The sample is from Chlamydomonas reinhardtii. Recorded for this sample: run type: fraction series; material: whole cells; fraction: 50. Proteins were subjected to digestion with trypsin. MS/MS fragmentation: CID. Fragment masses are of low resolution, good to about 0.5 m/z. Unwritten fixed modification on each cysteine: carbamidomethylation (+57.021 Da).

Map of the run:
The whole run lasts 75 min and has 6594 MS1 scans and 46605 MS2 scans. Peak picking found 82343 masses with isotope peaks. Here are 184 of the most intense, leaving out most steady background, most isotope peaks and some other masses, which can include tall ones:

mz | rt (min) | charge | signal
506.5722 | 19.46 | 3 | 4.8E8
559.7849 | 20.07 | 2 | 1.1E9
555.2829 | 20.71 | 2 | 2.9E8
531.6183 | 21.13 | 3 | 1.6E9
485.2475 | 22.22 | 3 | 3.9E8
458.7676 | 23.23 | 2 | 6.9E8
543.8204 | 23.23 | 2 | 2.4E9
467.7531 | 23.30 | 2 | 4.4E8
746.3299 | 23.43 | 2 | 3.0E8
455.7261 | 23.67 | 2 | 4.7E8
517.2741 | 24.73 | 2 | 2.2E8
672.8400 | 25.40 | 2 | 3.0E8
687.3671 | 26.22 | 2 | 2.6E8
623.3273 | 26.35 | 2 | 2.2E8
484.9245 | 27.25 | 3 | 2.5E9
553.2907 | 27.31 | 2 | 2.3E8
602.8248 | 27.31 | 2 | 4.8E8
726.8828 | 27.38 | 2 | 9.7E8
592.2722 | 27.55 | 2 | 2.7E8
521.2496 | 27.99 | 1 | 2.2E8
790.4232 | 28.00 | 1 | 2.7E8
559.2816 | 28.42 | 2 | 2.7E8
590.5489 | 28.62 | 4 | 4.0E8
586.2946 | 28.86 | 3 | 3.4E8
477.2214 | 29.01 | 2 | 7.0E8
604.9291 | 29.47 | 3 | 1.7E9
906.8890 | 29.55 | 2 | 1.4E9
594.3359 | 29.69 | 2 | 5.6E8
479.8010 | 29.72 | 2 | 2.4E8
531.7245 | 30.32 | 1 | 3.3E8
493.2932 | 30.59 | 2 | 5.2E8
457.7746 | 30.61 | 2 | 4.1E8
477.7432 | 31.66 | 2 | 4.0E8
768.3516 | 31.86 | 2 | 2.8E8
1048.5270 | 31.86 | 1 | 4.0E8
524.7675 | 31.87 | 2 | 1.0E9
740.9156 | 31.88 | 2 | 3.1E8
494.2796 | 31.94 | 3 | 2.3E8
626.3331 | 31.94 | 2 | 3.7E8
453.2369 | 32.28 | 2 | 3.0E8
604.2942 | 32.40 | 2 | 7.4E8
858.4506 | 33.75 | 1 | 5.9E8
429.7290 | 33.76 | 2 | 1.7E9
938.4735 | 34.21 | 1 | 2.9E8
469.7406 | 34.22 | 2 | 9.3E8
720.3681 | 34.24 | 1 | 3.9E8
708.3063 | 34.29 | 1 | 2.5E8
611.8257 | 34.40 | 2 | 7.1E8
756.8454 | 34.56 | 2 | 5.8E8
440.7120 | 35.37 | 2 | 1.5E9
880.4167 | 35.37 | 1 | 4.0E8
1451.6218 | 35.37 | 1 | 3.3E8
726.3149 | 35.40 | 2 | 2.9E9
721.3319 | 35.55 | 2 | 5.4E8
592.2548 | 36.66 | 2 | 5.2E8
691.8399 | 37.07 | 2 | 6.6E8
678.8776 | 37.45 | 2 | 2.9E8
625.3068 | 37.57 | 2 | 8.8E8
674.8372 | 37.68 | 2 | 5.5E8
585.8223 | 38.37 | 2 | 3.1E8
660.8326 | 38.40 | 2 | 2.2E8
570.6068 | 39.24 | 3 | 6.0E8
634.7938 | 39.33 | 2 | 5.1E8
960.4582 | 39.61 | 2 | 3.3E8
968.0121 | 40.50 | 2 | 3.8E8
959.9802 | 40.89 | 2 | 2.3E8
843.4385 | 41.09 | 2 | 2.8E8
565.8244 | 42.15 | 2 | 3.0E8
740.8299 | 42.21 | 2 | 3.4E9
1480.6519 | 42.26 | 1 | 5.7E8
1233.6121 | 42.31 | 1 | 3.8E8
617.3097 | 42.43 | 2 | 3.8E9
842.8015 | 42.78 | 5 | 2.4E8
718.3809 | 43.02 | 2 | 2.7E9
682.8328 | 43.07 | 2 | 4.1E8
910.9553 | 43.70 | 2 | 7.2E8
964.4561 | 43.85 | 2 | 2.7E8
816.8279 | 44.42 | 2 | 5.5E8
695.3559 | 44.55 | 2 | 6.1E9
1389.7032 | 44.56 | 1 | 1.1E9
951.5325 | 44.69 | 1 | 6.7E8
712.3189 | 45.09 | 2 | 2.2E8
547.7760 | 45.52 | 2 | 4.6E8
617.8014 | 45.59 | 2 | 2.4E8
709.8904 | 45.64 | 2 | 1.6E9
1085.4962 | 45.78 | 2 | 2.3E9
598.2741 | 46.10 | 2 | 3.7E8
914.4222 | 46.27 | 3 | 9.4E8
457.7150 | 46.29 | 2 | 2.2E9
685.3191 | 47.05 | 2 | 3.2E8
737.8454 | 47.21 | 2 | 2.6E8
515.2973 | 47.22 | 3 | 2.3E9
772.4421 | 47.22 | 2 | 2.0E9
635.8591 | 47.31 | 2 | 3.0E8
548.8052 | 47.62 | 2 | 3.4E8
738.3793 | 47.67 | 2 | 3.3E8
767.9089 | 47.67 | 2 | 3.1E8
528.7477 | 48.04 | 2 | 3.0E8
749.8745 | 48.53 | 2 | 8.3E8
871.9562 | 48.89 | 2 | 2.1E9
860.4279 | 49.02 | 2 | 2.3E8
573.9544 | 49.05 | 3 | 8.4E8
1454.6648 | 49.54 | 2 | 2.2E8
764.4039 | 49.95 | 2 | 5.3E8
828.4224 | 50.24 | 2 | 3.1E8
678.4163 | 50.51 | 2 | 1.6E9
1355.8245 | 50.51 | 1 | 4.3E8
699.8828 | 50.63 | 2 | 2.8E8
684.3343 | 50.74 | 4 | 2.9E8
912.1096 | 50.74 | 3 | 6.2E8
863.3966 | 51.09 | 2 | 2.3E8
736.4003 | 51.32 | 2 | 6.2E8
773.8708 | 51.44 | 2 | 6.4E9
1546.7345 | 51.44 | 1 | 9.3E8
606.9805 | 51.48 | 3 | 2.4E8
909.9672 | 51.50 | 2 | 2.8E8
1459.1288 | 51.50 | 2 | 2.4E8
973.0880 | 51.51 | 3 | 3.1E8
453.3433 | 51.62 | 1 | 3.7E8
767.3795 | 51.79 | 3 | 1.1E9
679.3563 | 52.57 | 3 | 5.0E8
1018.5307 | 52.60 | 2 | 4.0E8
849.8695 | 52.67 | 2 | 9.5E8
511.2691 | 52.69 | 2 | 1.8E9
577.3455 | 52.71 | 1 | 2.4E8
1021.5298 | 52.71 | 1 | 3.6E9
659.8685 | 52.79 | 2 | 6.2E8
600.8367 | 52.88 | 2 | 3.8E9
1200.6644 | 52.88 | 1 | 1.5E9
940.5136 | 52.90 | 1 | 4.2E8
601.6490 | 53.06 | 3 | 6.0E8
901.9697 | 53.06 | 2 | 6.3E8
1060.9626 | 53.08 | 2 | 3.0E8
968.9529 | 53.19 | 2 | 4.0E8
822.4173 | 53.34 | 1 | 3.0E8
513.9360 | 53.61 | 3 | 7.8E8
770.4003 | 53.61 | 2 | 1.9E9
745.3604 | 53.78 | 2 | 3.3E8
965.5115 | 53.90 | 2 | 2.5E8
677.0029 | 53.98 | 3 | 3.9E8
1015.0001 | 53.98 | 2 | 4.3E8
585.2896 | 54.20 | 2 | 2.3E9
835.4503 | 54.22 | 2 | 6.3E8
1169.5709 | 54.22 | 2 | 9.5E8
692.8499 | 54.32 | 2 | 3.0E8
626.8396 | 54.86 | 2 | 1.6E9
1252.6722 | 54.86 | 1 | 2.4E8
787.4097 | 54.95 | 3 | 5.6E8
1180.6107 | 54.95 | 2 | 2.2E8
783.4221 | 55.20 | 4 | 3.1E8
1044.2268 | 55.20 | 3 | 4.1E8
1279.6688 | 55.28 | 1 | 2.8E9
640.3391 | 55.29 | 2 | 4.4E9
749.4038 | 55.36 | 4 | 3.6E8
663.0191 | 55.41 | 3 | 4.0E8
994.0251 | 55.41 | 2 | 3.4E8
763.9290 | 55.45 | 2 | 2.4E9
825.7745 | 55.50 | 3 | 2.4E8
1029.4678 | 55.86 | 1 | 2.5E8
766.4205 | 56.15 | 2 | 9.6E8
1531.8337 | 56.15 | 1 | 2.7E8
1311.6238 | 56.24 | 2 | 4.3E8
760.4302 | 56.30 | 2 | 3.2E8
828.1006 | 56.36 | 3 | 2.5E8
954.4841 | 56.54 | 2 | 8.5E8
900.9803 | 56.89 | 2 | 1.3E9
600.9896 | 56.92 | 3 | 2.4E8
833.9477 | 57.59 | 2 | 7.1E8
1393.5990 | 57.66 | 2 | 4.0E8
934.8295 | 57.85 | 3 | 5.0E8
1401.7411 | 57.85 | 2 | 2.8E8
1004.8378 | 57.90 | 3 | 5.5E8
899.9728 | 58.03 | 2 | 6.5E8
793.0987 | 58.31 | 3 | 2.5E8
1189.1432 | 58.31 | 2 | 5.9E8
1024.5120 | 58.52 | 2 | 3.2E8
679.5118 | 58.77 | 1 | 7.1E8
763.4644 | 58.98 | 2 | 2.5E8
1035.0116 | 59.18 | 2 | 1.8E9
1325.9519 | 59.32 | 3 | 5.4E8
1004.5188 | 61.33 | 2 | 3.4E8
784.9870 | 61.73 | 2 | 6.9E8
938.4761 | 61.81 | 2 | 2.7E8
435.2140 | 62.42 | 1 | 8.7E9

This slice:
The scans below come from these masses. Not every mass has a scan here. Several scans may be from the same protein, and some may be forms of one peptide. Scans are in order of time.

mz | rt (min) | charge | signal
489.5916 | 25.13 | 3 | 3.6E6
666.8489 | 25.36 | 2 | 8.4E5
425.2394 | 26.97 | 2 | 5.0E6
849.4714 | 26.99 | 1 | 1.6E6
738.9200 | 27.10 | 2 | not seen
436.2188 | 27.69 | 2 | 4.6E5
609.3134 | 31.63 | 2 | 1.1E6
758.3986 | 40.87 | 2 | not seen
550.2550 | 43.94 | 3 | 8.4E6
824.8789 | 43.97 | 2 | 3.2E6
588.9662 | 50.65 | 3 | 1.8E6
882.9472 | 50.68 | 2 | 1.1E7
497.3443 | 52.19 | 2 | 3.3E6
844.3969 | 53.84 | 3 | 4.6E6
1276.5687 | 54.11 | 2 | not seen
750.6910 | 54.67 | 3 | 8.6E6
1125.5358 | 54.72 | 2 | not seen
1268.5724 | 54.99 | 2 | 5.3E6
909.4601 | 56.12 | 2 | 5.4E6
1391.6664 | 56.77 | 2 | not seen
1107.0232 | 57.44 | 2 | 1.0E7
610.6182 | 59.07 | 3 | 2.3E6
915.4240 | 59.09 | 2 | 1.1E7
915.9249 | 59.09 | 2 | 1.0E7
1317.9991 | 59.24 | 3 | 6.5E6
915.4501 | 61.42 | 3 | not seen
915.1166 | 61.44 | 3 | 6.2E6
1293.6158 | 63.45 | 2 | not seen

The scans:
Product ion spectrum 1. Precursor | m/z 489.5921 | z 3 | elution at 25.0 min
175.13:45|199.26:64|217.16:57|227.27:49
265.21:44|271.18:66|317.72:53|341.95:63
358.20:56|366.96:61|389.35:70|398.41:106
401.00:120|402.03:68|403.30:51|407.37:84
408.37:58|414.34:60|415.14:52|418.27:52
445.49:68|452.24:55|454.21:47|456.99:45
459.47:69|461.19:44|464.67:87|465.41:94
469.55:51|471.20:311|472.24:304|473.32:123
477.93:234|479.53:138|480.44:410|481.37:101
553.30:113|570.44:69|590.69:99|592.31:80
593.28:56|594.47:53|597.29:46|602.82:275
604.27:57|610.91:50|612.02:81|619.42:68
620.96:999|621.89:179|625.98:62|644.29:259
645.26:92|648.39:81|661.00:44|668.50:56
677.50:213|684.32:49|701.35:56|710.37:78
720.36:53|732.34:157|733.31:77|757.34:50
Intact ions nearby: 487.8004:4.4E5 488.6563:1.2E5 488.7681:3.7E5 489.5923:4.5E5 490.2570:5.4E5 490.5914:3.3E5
Leading candidate: LLTHNMLSCHIK - very strong, 99%
Source protein: Uncharacterized protein (CHLRE_12g512550v5, A0A2K3D2I0)
Annotation: 644.29 = y5; 757.34 = y6; 570.44 = y9^2; 620.96 = y10^2; 677.50 = y11^2; 227.27 = b2; 465.41 = b4; 710.37 = b6; 612.02 = y10-H2O^2; 645.26 = y5 M+1

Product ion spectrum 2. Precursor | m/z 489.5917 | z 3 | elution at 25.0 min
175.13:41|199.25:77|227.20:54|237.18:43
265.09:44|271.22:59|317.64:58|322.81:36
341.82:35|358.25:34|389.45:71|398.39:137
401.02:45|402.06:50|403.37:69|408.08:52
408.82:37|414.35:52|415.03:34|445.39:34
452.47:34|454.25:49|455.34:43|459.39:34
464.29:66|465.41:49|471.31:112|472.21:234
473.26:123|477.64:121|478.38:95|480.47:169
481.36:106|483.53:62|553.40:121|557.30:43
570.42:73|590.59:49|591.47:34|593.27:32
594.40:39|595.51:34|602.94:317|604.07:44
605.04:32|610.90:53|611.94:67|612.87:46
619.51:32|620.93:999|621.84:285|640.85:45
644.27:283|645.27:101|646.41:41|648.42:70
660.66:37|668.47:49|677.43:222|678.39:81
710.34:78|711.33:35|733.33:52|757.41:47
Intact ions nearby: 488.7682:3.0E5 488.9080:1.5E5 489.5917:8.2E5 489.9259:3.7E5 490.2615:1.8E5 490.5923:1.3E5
Same precursor as scan 1 and at about the same time. Shared peaks include that scan's b2, b6, y5, y6, y10^2 and y11^2.
Leading candidate: LLTHNMLSCHIK - very strong, 99%
Source protein: Uncharacterized protein (CHLRE_12g512550v5, A0A2K3D2I0)
Annotation: 557.30 = y4; 644.27 = y5; 757.41 = y6; 620.93 = y10^2; 677.43 = y11^2; 227.20 = b2; 710.34 = b6; 645.27 = y5 M+1; 711.33 = b6 M+1

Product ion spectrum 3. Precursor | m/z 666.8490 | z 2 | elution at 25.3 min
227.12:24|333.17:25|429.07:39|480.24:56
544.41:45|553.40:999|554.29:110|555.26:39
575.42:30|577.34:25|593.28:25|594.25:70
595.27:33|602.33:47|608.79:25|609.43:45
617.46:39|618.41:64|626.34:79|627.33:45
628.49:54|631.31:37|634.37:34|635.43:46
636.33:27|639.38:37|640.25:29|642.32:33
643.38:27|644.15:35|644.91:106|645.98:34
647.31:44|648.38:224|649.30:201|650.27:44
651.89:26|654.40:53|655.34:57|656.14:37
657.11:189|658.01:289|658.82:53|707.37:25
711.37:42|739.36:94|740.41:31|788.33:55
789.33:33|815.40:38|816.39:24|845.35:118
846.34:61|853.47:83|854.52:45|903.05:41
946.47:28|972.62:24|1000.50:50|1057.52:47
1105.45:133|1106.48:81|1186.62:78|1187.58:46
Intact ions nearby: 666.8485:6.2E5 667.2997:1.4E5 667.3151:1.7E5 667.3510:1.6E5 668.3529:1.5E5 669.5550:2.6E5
Leading candidate: RETPAAINFGEK - very strong, 99%
Source protein: Uncharacterized protein (CHLRE_16g677000v5, A0A2K3CVB0)
Annotation: 333.17 = y3; 480.24 = y4; 594.25 = y5; 707.37 = y6; 946.47 = y9; 555.26 = b5; 626.34 = b6; 739.36 = b7; 853.47 = b8; 1000.50 = b9; 1057.52 = b10; 1186.62 = b11; 577.34 = y5-NH3; 711.37 = a7; 658.01 = prec-H2O^2; 595.27 = y5 M+1; 740.41 = b7 M+1; 854.52 = b8 M+1; 1187.58 = b11 M+1

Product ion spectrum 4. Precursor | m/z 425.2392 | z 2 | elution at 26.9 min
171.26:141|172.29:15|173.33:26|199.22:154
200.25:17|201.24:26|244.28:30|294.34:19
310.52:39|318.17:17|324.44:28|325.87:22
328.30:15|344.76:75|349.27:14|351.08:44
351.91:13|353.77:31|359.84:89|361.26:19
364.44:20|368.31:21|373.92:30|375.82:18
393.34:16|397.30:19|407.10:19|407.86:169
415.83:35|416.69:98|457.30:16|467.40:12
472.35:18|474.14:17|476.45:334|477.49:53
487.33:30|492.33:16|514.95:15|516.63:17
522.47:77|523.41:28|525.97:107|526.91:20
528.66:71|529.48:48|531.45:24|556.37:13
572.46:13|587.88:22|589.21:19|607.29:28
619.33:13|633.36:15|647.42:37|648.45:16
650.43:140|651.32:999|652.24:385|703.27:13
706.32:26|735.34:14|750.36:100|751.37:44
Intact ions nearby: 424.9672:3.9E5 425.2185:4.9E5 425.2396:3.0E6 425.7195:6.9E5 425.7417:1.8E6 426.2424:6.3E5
Leading candidate: VVEEVFK - very strong, 98%
Source protein: Uncharacterized protein (CHLRE_16g677000v5, A0A2K3CVB0)
Annotation: 522.47 = y4; 651.32 = y5; 750.36 = y6; 199.22 = b2; 171.26 = a2; 523.41 = y4 M+1; 652.24 = y5 M+1; 751.37 = y6 M+1

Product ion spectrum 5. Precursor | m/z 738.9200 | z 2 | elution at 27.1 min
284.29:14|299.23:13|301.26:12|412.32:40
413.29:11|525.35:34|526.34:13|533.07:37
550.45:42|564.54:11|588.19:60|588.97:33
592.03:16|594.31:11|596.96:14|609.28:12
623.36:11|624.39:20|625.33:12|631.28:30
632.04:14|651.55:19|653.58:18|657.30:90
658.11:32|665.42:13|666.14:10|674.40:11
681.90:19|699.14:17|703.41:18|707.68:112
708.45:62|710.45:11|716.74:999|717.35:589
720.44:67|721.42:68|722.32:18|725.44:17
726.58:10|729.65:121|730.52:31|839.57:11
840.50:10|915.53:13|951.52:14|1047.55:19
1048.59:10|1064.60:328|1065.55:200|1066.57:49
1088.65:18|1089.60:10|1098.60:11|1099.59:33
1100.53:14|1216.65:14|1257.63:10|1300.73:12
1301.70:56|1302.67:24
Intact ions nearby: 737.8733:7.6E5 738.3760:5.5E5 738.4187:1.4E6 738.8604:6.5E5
Leading candidate: LGLQPQNTVHQLK selected as M+1 - very strong, 99%
Source protein: Uncharacterized protein (CHLRE_16g677000v5, A0A2K3CVB0)
Annotation: 525.35 = y4; 1064.60 = y9; 533.07 = y9^2; 412.32 = b4; 707.68 = y6-H2O; 1301.70 = a12; 729.65 = prec-H2O^2; 413.29 = b4 M+1; 526.34 = y4 M+1; 1065.55 = y9 M+1

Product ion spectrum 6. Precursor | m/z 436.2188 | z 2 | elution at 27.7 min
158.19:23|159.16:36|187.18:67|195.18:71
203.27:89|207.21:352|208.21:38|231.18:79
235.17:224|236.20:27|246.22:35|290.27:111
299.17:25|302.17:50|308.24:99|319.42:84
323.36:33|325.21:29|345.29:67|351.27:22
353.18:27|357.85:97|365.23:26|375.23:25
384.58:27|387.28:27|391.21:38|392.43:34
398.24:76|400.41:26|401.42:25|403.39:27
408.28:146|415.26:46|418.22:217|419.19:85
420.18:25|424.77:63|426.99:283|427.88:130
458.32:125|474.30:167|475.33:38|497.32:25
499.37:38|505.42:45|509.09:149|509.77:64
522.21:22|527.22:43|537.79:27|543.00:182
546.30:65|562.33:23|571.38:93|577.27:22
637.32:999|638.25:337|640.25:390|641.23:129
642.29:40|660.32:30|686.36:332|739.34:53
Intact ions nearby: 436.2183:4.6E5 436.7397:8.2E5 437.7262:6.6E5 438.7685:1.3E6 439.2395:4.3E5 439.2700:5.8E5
Leading candidate: SFYEVAR - very strong, 99%
Source protein: Uncharacterized protein (CHLRE_13g603500v5, A0A2K3D193)
Annotation: 246.22 = y2; 345.29 = y3; 474.30 = y4; 637.32 = y5; 319.42 = y5^2; 235.17 = b2; 398.24 = b3; 527.22 = b4; 158.19 = y1-NH3; 207.21 = a2; 475.33 = y4 M+1; 638.25 = y5 M+1

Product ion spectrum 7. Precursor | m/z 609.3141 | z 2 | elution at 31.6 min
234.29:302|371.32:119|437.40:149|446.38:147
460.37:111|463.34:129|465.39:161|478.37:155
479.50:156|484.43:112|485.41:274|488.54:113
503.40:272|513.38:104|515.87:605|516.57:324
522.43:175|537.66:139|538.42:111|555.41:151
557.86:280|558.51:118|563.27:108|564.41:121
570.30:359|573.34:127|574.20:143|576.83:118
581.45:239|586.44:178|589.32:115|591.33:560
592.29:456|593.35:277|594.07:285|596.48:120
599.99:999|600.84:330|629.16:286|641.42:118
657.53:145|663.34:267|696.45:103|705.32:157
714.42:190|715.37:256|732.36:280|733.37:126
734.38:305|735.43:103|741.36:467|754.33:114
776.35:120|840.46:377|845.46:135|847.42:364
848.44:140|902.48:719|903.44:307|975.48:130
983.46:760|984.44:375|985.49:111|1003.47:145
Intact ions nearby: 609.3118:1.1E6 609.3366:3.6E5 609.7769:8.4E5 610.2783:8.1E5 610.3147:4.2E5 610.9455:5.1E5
Leading candidate: LEQLAAEAMNK - very strong, 99%
Source protein: Uncharacterized protein (CHLRE_13g603500v5, A0A2K3D193)
Annotation: 463.34 = y4; 592.29 = y5; 663.34 = y6; 734.38 = y7; 847.42 = y8; 975.48 = y9; 488.54 = y9^2; 371.32 = b3; 484.43 = b4; 555.41 = b5; 599.99 = prec-H2O^2; 735.43 = y7 M+1; 848.44 = y8 M+1

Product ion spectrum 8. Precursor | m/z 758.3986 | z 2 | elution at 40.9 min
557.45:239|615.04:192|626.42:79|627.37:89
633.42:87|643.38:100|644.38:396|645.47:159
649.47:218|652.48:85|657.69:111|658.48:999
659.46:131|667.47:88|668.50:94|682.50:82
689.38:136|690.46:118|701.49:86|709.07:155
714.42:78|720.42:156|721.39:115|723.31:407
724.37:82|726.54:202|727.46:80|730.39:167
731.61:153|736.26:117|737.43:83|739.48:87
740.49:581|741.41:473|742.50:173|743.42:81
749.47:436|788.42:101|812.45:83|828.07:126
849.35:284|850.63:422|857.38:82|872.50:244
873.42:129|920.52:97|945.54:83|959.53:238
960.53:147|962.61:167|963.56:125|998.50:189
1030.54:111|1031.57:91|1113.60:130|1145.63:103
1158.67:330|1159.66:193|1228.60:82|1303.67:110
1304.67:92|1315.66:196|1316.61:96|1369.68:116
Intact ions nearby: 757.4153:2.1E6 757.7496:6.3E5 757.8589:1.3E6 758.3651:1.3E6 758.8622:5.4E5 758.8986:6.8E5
Leading candidate: VLGTDASLDPTAVEK - very strong, 99%
Source protein: Uncharacterized protein (CHLRE_09g416000v5, A0A2K3DFZ6)
Annotation: 959.53 = y9; 1030.54 = y10; 1145.63 = y11; 1303.67 = y13; 652.48 = y13^2; 709.07 = y14^2; 557.45 = b6; 1369.68 = b14; 627.37 = y6-NH3; 1228.60 = y12-H2O; 739.48 = b8-H2O; 644.38 = y6 or b7; 872.50 = y8 or b9; 749.47 = prec-H2O^2; 960.53 = y9 M+1; 1031.57 = y10 M+1; 1304.67 = y13 M+1

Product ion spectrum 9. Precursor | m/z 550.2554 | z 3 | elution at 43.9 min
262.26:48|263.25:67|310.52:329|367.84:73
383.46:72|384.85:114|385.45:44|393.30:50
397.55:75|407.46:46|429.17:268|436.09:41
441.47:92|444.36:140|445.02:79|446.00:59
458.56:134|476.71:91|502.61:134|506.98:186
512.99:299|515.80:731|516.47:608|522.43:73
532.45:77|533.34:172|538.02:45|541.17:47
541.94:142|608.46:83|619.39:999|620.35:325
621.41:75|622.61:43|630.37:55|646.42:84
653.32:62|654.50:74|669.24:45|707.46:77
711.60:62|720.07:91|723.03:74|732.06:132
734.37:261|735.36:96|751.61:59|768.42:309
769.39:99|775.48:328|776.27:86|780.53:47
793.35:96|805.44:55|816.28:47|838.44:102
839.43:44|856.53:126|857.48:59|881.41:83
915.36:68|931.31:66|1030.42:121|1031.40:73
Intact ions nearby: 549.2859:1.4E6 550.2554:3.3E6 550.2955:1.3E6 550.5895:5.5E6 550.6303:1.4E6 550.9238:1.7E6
Leading candidate: VSEHEADFDPDFLK - very strong, 99%
Source protein: Uncharacterized protein (CHLRE_12g512550v5, A0A2K3D2I0)
Annotation: 407.46 = y3; 522.43 = y4; 619.39 = y5; 310.52 = y5^2; 734.37 = y6; 367.84 = y6^2; 881.41 = y7; 441.47 = y7^2; 732.06 = y12^2; 775.48 = y13^2; 653.32 = b6; 768.42 = b7; 384.85 = b7^2; 915.36 = b8; 458.56 = b8^2; 1030.42 = b9; 515.80 = b9^2; 506.98 = b9-H2O^2; 620.35 = y5 M+1; 735.36 = y6 M+1; 769.39 = b7 M+1; 1031.40 = b9 M+1

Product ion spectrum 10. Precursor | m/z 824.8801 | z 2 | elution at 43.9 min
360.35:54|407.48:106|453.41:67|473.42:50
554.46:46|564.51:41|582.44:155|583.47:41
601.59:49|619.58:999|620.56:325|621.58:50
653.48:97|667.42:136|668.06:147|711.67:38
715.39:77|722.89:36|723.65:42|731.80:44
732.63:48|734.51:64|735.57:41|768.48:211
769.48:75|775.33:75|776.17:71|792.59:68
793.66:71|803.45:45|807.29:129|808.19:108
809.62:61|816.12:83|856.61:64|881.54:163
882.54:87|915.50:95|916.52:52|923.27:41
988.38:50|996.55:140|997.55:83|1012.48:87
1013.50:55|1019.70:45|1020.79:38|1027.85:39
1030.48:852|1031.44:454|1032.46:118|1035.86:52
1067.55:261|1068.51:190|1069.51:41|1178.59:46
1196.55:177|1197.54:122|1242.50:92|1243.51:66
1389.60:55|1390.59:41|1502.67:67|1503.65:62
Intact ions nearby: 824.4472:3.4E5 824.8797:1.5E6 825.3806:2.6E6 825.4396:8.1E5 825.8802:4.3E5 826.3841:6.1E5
The same neutral mass as scan 9, at another charge and at about the same time. Shared peaks include scan 9's b6, b7, b8, b9, y3, y5, y6 and y7.
Leading candidate: VSEHEADFDPDFLK - very strong, 99%
Source protein: Uncharacterized protein (CHLRE_12g512550v5, A0A2K3D2I0)
Annotation: 407.48 = y3; 619.58 = y5; 734.51 = y6; 881.54 = y7; 996.55 = y8; 1067.55 = y9; 1196.55 = y10; 667.42 = y11^2; 453.41 = b4; 582.44 = b5; 653.48 = b6; 768.48 = b7; 915.50 = b8; 1030.48 = b9; 1242.50 = b11; 1389.60 = b12; 1502.67 = b13; 1178.59 = y10-H2O; 1012.48 = b9-H2O; 554.46 = a5; 816.12 = prec-H2O^2; 583.47 = b5 M+1; 620.56 = y5 M+1; 769.48 = b7 M+1; 882.54 = y7 M+1; 916.52 = b8 M+1; 997.55 = y8 M+1; 1013.50 = b9-H2O M+1; 1031.44 = b9 M+1; 1068.51 = y9 M+1; 1197.54 = y10 M+1; 1243.51 = b11 M+1; 1390.59 = b12 M+1; 1503.65 = b13 M+1

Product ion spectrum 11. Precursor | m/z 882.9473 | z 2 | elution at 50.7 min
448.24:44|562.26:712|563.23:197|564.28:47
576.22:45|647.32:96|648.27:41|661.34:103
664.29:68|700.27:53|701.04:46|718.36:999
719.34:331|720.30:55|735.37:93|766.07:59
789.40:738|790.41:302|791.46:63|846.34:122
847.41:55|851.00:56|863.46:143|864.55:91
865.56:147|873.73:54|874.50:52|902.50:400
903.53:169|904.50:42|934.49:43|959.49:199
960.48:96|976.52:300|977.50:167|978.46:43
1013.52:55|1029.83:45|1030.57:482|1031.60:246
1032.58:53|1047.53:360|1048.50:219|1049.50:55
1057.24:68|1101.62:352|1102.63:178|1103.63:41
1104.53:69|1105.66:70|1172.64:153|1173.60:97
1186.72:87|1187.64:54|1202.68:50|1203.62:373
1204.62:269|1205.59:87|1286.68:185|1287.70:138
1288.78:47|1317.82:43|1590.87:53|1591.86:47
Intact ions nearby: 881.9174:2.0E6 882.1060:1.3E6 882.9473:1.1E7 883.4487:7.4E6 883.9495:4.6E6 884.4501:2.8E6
Leading candidate: YAMLNAAQIAGVNCLR - very strong, 99%
Source protein: Uncharacterized protein (CHLRE_16g677000v5, A0A2K3CVB0)
Annotation: 448.24 = y3; 562.26 = y4; 661.34 = y5; 718.36 = y6; 789.40 = y7; 902.50 = y8; 1030.57 = y9; 1101.62 = y10; 1172.64 = y11; 1286.68 = y12; 766.07 = y14^2; 664.29 = b6; 735.37 = b7; 863.46 = b8; 976.52 = b9; 1047.53 = b10; 1104.53 = b11; 1203.62 = b12; 1317.82 = b13; 1590.87 = b15; 1013.52 = y9-NH3; 576.22 = b5-NH3; 647.32 = b6-NH3; 846.34 = b8-NH3; 959.49 = b9-NH3; 563.23 = y4 M+1; 648.27 = b6-NH3 M+1; 719.34 = y6 M+1; 790.41 = y7 M+1; 847.41 = b8-NH3 M+1; 864.55 = b8 M+1; 903.53 = y8 M+1; 960.48 = b9-NH3 M+1; 977.50 = b9 M+1; 1031.60 = y9 M+1; 1048.50 = b10 M+1; 1102.63 = y10 M+1; 1173.60 = y11 M+1; 1204.62 = b12 M+1; 1287.70 = y12 M+1; 1591.86 = b15 M+1

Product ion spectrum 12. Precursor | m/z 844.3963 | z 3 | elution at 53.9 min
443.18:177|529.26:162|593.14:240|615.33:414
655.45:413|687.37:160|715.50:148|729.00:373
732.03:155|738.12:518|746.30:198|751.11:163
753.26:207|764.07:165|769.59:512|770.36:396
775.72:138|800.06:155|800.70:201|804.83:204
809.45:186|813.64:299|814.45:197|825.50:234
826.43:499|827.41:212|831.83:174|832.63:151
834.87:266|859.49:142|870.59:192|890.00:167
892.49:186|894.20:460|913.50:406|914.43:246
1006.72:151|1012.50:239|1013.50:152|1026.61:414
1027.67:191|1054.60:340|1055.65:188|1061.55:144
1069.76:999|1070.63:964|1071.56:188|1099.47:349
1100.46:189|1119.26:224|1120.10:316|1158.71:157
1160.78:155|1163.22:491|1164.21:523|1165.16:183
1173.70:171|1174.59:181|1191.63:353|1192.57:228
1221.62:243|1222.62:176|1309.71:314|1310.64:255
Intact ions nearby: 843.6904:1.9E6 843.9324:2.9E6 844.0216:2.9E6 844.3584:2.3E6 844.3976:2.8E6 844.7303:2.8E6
Leading candidate: VRDFEVIDSCPLSVCFSWEGK selected as M+1 - very strong, 99%
Source protein: Uncharacterized protein (CHLRE_16g677000v5, A0A2K3CVB0)
Annotation: 753.26 = y6; 913.50 = y7; 1012.50 = y8; 1099.47 = y9; 1309.71 = y11; 655.45 = y11^2; 746.30 = b6; 859.49 = b7; 1061.55 = b9; 1221.62 = b10; 809.45 = b14^2; 1006.72 = b17^2; 1164.21 = b19^2; 751.11 = b13-H2O^2; 800.70 = b14-H2O^2; 914.43 = y7 M+1; 1013.50 = y8 M+1; 1100.46 = y9 M+1; 1222.62 = b10 M+1; 1310.64 = y11 M+1

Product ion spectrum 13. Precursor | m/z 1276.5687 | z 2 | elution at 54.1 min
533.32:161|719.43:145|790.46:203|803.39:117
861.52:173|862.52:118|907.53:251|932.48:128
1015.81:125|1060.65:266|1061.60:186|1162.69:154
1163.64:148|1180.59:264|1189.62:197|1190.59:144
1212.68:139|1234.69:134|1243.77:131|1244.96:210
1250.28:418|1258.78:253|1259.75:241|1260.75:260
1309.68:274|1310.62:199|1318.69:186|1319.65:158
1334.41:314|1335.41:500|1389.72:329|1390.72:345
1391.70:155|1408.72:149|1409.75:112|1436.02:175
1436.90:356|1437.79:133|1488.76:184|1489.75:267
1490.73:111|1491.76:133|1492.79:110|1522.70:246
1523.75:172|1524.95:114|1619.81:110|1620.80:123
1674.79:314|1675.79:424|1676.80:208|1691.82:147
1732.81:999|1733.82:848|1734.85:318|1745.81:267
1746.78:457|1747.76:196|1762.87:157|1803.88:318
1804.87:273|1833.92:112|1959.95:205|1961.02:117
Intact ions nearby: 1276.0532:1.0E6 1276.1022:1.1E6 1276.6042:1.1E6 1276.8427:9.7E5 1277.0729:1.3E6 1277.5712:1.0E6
Leading candidate: M(ox)LSANSEAPLNVECIMEDEDLR - strong, 90%
Source protein: Uncharacterized protein (CHLRE_16g677000v5, A0A2K3CVB0)
Annotation: 907.53 = y7; 1180.59 = y9; 1309.68 = y10; 1408.72 = y11; 1522.70 = y12; 1732.81 = y14; 1803.88 = y15; 533.32 = b5; 1243.77 = b12; 803.39 = b8-NH3; 1310.62 = y10 M+1; 1409.75 = y11 M+1; 1523.75 = y12 M+1; 1733.82 = y14 M+1; 1804.87 = y15 M+1

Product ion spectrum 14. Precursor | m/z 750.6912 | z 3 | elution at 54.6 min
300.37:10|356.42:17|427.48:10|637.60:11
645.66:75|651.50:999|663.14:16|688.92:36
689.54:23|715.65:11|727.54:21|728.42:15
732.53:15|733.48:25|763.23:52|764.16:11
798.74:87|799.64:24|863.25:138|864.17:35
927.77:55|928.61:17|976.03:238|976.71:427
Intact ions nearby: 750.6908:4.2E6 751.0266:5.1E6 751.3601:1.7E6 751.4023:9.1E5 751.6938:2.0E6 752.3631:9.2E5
Leading candidate: EGLPEEAAESMLEDEGFLKR - strong, 90%
Source protein: Uncharacterized protein (CHLRE_12g512550v5, A0A2K3D2I0)
Annotation: 727.54 = y12^2; 763.23 = y13^2; 798.74 = y14^2; 863.25 = y15^2; 927.77 = y16^2; 976.03 = y17^2; 688.92 = y18^3

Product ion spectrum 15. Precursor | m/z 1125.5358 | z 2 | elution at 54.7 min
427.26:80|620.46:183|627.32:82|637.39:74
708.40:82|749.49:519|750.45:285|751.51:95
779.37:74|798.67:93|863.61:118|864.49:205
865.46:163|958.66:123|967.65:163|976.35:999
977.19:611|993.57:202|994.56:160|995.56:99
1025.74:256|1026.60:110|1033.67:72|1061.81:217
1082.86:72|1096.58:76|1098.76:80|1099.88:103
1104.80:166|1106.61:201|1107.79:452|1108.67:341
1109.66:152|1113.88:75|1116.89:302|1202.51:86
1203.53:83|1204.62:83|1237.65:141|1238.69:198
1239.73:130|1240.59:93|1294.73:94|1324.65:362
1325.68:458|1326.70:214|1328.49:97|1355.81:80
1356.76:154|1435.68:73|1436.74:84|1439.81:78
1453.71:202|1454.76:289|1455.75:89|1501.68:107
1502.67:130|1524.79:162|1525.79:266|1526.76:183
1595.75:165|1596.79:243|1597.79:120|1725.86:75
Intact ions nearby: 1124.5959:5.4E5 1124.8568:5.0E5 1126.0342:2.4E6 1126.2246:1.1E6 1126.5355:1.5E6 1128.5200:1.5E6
Leading candidate: EGLPEEAAESMLEDEGFLKR - very strong, 99%
Source protein: Uncharacterized protein (CHLRE_12g512550v5, A0A2K3D2I0)
Annotation: 620.46 = y5; 749.49 = y6; 864.49 = y7; 993.57 = y8; 1106.61 = y9; 1237.65 = y10; 1324.65 = y11; 1453.71 = y12; 1524.79 = y13; 1595.75 = y14; 798.67 = y14^2; 976.35 = y17^2; 1501.68 = b14; 1435.68 = y12-H2O; 1436.74 = y12-NH3; 637.39 = b6-H2O; 708.40 = b7-H2O; 779.37 = b8-H2O; 627.32 = a6; 1116.89 = prec-H2O^2; 750.45 = y6 M+1; 994.56 = y8 M+1

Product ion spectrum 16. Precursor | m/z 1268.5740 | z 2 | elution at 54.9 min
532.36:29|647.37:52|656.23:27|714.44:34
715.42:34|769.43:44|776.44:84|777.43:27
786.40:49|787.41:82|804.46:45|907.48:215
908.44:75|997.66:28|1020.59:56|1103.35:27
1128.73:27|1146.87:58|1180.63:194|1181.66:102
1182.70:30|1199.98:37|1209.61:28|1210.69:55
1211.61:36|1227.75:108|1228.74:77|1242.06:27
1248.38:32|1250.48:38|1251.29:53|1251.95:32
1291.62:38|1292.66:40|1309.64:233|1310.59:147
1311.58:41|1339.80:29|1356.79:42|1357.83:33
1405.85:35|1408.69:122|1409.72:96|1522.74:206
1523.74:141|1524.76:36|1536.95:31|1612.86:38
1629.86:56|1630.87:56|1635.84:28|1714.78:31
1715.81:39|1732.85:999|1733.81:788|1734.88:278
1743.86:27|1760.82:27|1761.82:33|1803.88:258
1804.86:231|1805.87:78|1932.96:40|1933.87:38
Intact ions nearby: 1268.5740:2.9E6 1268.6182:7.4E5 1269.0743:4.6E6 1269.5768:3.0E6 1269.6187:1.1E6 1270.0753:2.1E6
Against scan 13, the neutral mass is about 15.99 Da lighter. Shared peaks include that scan's y7, y9, y10, y11, y12, y14 and y15. Moved by the same mass: that scan's b12 to 1227.75.
Leading candidate: MLSANSEAPLNVECIMEDEDLR - very strong, 99%
Source protein: Uncharacterized protein (CHLRE_16g677000v5, A0A2K3CVB0)
Annotation: 532.36 = y4; 647.37 = y5; 776.44 = y6; 907.48 = y7; 1020.59 = y8; 1180.63 = y9; 1309.64 = y10; 1408.69 = y11; 1522.74 = y12; 1635.84 = y13; 1732.85 = y14; 1803.88 = y15; 1932.96 = y16; 804.46 = b8; 1128.73 = b11; 1227.75 = b12; 1356.79 = b13; 1629.86 = b15; 1760.82 = b16; 1291.62 = y10-H2O; 1292.66 = y10-NH3; 1714.78 = y14-H2O; 1715.81 = y14-NH3; 715.42 = b7-H2O; 786.40 = b8-H2O; 787.41 = b8-NH3; 997.66 = b10-NH3; 1209.61 = b12-H2O; 1210.69 = b12-NH3; 1339.80 = b13-NH3; 1612.86 = b15-NH3; 1743.86 = b16-NH3; 777.43 = y6 M+1; 908.44 = y7 M+1; 1181.66 = y9 M+1; 1211.61 = b12-NH3 M+1; 1228.74 = b12 M+1; 1310.59 = y10 M+1; 1357.83 = b13 M+1; 1409.72 = y11 M+1; 1523.74 = y12 M+1; 1630.87 = b15 M+1; 1733.81 = y14 M+1; 1761.82 = b16 M+1; 1804.86 = y15 M+1; 1933.87 = y16 M+1

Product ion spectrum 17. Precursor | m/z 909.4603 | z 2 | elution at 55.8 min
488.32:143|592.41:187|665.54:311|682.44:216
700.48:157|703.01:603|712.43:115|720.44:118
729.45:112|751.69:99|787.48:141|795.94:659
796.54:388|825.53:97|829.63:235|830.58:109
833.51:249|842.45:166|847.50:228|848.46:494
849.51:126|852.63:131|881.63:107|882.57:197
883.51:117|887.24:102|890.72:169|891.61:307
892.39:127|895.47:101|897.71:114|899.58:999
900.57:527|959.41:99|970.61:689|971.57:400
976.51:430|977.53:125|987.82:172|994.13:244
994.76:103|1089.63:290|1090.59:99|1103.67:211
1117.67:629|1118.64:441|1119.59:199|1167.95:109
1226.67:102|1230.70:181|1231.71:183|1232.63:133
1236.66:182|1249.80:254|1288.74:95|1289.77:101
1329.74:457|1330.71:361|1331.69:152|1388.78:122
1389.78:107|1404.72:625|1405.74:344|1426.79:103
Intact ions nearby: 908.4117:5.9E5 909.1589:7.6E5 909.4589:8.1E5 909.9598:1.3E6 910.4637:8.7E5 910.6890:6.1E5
Leading candidate: INWPAFLQGAQSLGCR - very strong, 99%
Source protein: Uncharacterized protein (CHLRE_12g512550v5, A0A2K3D2I0)
Annotation: 592.41 = y5; 720.44 = y6; 848.46 = y8; 976.51 = y9; 1089.63 = y10; 1236.66 = y11; 1404.72 = y13; 703.01 = y13^2; 795.94 = y14^2; 729.45 = b6; 842.45 = b7; 970.61 = b8; 1226.67 = b11; 1426.79 = b13; 488.32 = y4-NH3; 712.43 = b6-NH3; 825.53 = b7-NH3; 849.51 = y8 M+1; 971.57 = b8 M+1; 977.53 = y9 M+1; 1090.59 = y10 M+1; 1405.74 = y13 M+1

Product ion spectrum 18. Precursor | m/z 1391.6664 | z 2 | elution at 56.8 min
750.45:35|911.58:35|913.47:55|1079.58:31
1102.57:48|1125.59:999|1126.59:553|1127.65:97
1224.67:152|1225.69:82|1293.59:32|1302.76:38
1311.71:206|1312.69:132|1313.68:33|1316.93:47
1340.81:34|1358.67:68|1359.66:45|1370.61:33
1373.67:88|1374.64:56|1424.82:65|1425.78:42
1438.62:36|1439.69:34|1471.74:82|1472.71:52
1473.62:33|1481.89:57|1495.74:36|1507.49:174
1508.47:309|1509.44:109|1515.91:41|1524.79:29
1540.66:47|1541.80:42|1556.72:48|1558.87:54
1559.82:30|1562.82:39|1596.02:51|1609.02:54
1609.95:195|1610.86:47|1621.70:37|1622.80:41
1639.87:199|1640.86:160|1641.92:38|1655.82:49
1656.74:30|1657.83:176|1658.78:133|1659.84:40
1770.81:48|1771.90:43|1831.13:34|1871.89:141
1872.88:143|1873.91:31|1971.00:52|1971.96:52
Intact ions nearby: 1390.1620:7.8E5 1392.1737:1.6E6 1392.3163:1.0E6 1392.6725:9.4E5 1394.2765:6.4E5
Leading candidate: IAEAEGGIAVTDCALSVPDYFVEAER - strong, 90%
Source protein: Uncharacterized protein (CHLRE_16g677000v5, A0A2K3CVB0)
Annotation: 750.45 = y6; 913.47 = y7; 1125.59 = y9; 1224.67 = y10; 1311.71 = y11; 1424.82 = y12; 1495.74 = y13; 1655.82 = y14; 1770.81 = y15; 1871.89 = y16; 1971.00 = y17; 911.58 = b10; 1127.65 = b12; 1358.67 = b14; 1471.74 = b15; 1558.87 = b16; 1657.83 = b17; 1293.59 = y11-H2O; 1340.81 = b14-H2O; 1639.87 = b17-H2O; 1126.59 = y9 M+1; 1225.69 = y10 M+1; 1312.69 = y11 M+1; 1359.66 = b14 M+1; 1425.78 = y12 M+1; 1472.71 = b15 M+1; 1559.82 = b16 M+1; 1640.86 = b17-H2O M+1; 1656.74 = y14 M+1; 1658.78 = b17 M+1; 1771.90 = y15 M+1; 1872.88 = y16 M+1; 1971.96 = y17 M+1

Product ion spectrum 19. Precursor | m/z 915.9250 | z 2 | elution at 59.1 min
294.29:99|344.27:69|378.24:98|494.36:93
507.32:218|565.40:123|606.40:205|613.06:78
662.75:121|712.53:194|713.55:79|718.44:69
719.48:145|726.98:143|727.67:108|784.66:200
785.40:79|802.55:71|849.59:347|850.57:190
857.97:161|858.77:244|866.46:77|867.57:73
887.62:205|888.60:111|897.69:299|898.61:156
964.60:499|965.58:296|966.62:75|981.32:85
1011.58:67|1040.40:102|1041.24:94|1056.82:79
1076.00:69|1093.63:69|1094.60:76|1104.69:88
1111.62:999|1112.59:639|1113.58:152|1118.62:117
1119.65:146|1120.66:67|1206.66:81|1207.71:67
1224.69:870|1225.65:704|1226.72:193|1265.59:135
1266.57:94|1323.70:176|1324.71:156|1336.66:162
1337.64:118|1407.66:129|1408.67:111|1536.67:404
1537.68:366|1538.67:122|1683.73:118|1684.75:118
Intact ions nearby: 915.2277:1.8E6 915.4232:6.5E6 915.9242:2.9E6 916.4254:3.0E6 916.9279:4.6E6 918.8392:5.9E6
Leading candidate: DFDEVLFDHFAAEFK selected as M+1 - very strong, 99%
Source protein: Uncharacterized protein (CHLRE_16g677000v5, A0A2K3CVB0)
Annotation: 294.29 = y2; 494.36 = y4; 565.40 = y5; 712.53 = y6; 849.59 = y7; 964.60 = y8; 1111.62 = y9; 1224.69 = y10; 613.06 = y10^2; 1323.70 = y11; 662.75 = y11^2; 726.98 = y12^2; 784.66 = y13^2; 857.97 = y14^2; 378.24 = b3; 507.32 = b4; 606.40 = b5; 719.48 = b6; 866.46 = b7; 1118.62 = b9; 1265.59 = b10; 1336.66 = b11; 1407.66 = b12; 1536.67 = b13; 1683.73 = b14; 1093.63 = y9-H2O; 1094.60 = y9-NH3; 1206.66 = y10-H2O; 713.55 = y6 M+1; 850.57 = y7 M+1; 965.58 = y8 M+1; 1112.59 = y9 M+1; 1225.65 = y10 M+1; 1266.57 = b10 M+1; 1324.71 = y11 M+1; 1337.64 = b11 M+1; 1408.67 = b12 M+1; 1537.68 = b13 M+1; 1684.75 = b14 M+1

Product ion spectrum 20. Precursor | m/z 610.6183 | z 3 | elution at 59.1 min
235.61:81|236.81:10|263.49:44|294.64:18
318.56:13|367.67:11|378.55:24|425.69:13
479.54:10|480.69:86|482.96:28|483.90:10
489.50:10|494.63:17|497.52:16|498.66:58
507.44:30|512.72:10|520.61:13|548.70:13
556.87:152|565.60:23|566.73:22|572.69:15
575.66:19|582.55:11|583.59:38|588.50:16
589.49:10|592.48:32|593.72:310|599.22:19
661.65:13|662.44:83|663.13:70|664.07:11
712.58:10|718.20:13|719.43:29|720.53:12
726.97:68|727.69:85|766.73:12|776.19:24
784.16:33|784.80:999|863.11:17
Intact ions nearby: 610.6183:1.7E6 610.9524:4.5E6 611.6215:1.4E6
Leading candidate: DFDEVLFDHFAAEFK - strong, 90%
Source protein: Uncharacterized protein (CHLRE_16g677000v5, A0A2K3CVB0)
Annotation: 565.60 = y5; 662.44 = y11^2; 784.80 = y13^2; 263.49 = b2; 378.55 = b3; 507.44 = b4; 719.43 = b6; 720.53 = b6 M+1

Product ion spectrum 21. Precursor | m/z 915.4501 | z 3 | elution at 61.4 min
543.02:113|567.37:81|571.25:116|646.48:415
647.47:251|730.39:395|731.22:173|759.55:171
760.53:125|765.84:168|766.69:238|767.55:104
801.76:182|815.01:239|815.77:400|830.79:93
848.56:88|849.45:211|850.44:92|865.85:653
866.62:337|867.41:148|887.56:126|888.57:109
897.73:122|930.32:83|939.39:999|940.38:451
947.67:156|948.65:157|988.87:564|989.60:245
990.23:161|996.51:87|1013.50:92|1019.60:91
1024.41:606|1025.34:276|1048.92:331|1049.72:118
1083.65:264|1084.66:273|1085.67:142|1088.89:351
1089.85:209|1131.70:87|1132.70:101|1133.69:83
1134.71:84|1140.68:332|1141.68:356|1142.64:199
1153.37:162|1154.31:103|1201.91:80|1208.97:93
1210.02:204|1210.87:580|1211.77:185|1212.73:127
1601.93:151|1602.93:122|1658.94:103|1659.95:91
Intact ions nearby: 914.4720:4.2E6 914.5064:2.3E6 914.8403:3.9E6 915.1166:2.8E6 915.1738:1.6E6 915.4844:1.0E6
Leading candidate: YCNEEAVFTPEQVMAMVIVDLKR selected as M+2 - moderate, 75%; or YCNEEAVFTPEQ(deam)VMAMVIVDLKR selected as M+1 - very weak, 10%
The 1 Da shift has two readings: isotope or deamidation.
Source protein: Uncharacterized protein (CHLRE_16g677000v5, A0A2K3CVB0)
Annotation for the leading candidate: 766.69 = y13^2; 815.01 = y14^2; 865.85 = y15^2; 939.39 = y16^2; 988.87 = y17^2; 1024.41 = y18^2; 1088.89 = y19^2; 1153.37 = y20^2; 1210.02 = y21^2; 567.37 = b4; 1013.50 = b8

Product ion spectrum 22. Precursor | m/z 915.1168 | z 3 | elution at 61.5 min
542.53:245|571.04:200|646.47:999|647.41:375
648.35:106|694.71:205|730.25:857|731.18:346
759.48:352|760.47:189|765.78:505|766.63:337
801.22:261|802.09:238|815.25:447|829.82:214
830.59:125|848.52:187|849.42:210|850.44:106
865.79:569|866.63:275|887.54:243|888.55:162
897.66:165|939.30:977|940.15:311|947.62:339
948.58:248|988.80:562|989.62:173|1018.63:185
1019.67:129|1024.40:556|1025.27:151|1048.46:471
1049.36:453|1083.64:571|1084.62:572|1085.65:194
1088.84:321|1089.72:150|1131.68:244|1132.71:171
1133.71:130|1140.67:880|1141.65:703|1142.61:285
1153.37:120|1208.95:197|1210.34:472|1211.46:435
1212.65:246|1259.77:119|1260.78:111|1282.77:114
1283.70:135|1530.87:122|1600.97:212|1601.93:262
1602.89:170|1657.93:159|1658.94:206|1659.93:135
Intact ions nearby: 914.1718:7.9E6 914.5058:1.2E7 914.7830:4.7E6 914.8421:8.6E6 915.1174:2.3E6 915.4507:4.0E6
Leading candidate: YCNEEAVFTPEQVMAMVIVDLKR selected as M+1 - strong, 85%
Source protein: Uncharacterized protein (CHLRE_16g677000v5, A0A2K3CVB0)
Annotation: 815.25 = y14^2; 865.79 = y15^2; 939.30 = y16^2; 988.80 = y17^2; 1024.40 = y18^2; 1088.84 = y19^2; 1153.37 = y20^2; 1210.34 = y21^2

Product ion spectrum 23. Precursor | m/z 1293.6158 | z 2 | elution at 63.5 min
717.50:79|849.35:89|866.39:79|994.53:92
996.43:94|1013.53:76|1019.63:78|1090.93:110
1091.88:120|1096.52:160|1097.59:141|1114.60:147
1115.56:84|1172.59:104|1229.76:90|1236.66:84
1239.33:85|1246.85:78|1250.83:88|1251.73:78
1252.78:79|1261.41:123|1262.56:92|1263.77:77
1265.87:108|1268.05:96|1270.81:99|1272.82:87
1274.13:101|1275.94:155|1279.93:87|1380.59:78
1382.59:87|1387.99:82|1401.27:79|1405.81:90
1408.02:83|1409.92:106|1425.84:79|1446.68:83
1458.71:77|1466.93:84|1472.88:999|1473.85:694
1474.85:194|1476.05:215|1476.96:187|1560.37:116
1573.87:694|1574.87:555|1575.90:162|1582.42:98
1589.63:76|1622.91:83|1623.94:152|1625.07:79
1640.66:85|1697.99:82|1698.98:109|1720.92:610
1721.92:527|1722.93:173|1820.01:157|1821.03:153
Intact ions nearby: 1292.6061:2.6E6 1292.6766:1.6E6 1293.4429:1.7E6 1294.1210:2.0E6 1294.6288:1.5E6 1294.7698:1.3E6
Leading candidate: YCNEEAVFTPEQVMAMVIVDLK - strong, 90%
Source protein: Uncharacterized protein (CHLRE_16g677000v5, A0A2K3CVB0)
Annotation: 1019.63 = y9; 1246.85 = y11; 1472.88 = y13; 1573.87 = y14; 1720.92 = y15; 1820.01 = y16; 866.39 = b7; 1013.53 = b8; 1114.60 = b9; 1229.76 = y11-NH3; 849.35 = b7-NH3; 996.43 = b8-NH3; 1096.52 = b9-H2O; 1115.56 = b9 M+1; 1473.85 = y13 M+1; 1574.87 = y14 M+1; 1721.92 = y15 M+1; 1821.03 = y16 M+1

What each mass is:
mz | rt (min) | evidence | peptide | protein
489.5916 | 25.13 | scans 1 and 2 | LLTHNMLSCHIK | Uncharacterized protein (A0A2K3D2I0)
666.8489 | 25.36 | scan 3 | RETPAAINFGEK | Uncharacterized protein (A0A2K3CVB0)
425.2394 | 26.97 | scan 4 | VVEEVFK | Uncharacterized protein (A0A2K3CVB0)
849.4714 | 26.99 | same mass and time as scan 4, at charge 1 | VVEEVFK | Uncharacterized protein (A0A2K3CVB0)
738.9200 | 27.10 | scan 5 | LGLQPQNTVHQLK selected as M+1 | Uncharacterized protein (A0A2K3CVB0)
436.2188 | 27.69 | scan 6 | SFYEVAR | Uncharacterized protein (A0A2K3D193)
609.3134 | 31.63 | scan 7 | LEQLAAEAMNK | Uncharacterized protein (A0A2K3D193)
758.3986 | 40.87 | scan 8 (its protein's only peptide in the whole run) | VLGTDASLDPTAVEK | Uncharacterized protein (A0A2K3DFZ6) (rests on one peptide)
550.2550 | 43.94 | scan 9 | VSEHEADFDPDFLK | Uncharacterized protein (A0A2K3D2I0)
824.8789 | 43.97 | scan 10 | VSEHEADFDPDFLK | Uncharacterized protein (A0A2K3D2I0)
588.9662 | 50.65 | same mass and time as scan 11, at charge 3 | YAMLNAAQIAGVNCLR | Uncharacterized protein (A0A2K3CVB0)
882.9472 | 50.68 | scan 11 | YAMLNAAQIAGVNCLR | Uncharacterized protein (A0A2K3CVB0)
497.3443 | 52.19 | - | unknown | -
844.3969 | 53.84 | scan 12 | VRDFEVIDSCPLSVCFSWEGK selected as M+1 | Uncharacterized protein (A0A2K3CVB0)
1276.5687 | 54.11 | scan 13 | M(ox)LSANSEAPLNVECIMEDEDLR | Uncharacterized protein (A0A2K3CVB0)
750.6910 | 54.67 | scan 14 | EGLPEEAAESMLEDEGFLKR | Uncharacterized protein (A0A2K3D2I0)
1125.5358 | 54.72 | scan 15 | EGLPEEAAESMLEDEGFLKR | Uncharacterized protein (A0A2K3D2I0)
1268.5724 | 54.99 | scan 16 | MLSANSEAPLNVECIMEDEDLR | Uncharacterized protein (A0A2K3CVB0)
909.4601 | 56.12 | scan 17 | INWPAFLQGAQSLGCR | Uncharacterized protein (A0A2K3D2I0)
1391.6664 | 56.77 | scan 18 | IAEAEGGIAVTDCALSVPDYFVEAER | Uncharacterized protein (A0A2K3CVB0)
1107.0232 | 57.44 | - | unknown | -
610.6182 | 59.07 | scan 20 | DFDEVLFDHFAAEFK | Uncharacterized protein (A0A2K3CVB0)
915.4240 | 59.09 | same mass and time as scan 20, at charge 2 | DFDEVLFDHFAAEFK | Uncharacterized protein (A0A2K3CVB0)
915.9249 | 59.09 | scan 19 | DFDEVLFDHFAAEFK selected as M+1 | Uncharacterized protein (A0A2K3CVB0)
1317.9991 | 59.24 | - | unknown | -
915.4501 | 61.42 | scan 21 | YCNEEAVFTPEQVMAMVIVDLKR selected as M+2 (uncertain) | Uncharacterized protein (A0A2K3CVB0)
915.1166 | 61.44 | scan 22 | YCNEEAVFTPEQVMAMVIVDLKR selected as M+1 | Uncharacterized protein (A0A2K3CVB0)
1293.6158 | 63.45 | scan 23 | YCNEEAVFTPEQVMAMVIVDLK | Uncharacterized protein (A0A2K3CVB0)

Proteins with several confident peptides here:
- Scans 1, 2, 9, 10, 14, 15 and 17: 4 peptides of Uncharacterized protein (CHLRE_12g512550v5, A0A2K3D2I0). These scans cover residues 3-14, 29-42 and 48-83 of its 123 residues.
- Scans 3, 4, 5, 11, 12, 13, 16, 18, 19, 20, 21, 22 and 23: 10 peptides of Uncharacterized protein (CHLRE_16g677000v5, A0A2K3CVB0). These scans cover residues 7-18, 30-42, 79-143, 207-221, 248-269, 324-330 and 360-380 of its 774 residues.
- Scans 6 and 7: 2 peptides of Uncharacterized protein (CHLRE_13g603500v5, A0A2K3D193). These scans cover residues 66-76 and 89-95 of its 173 residues.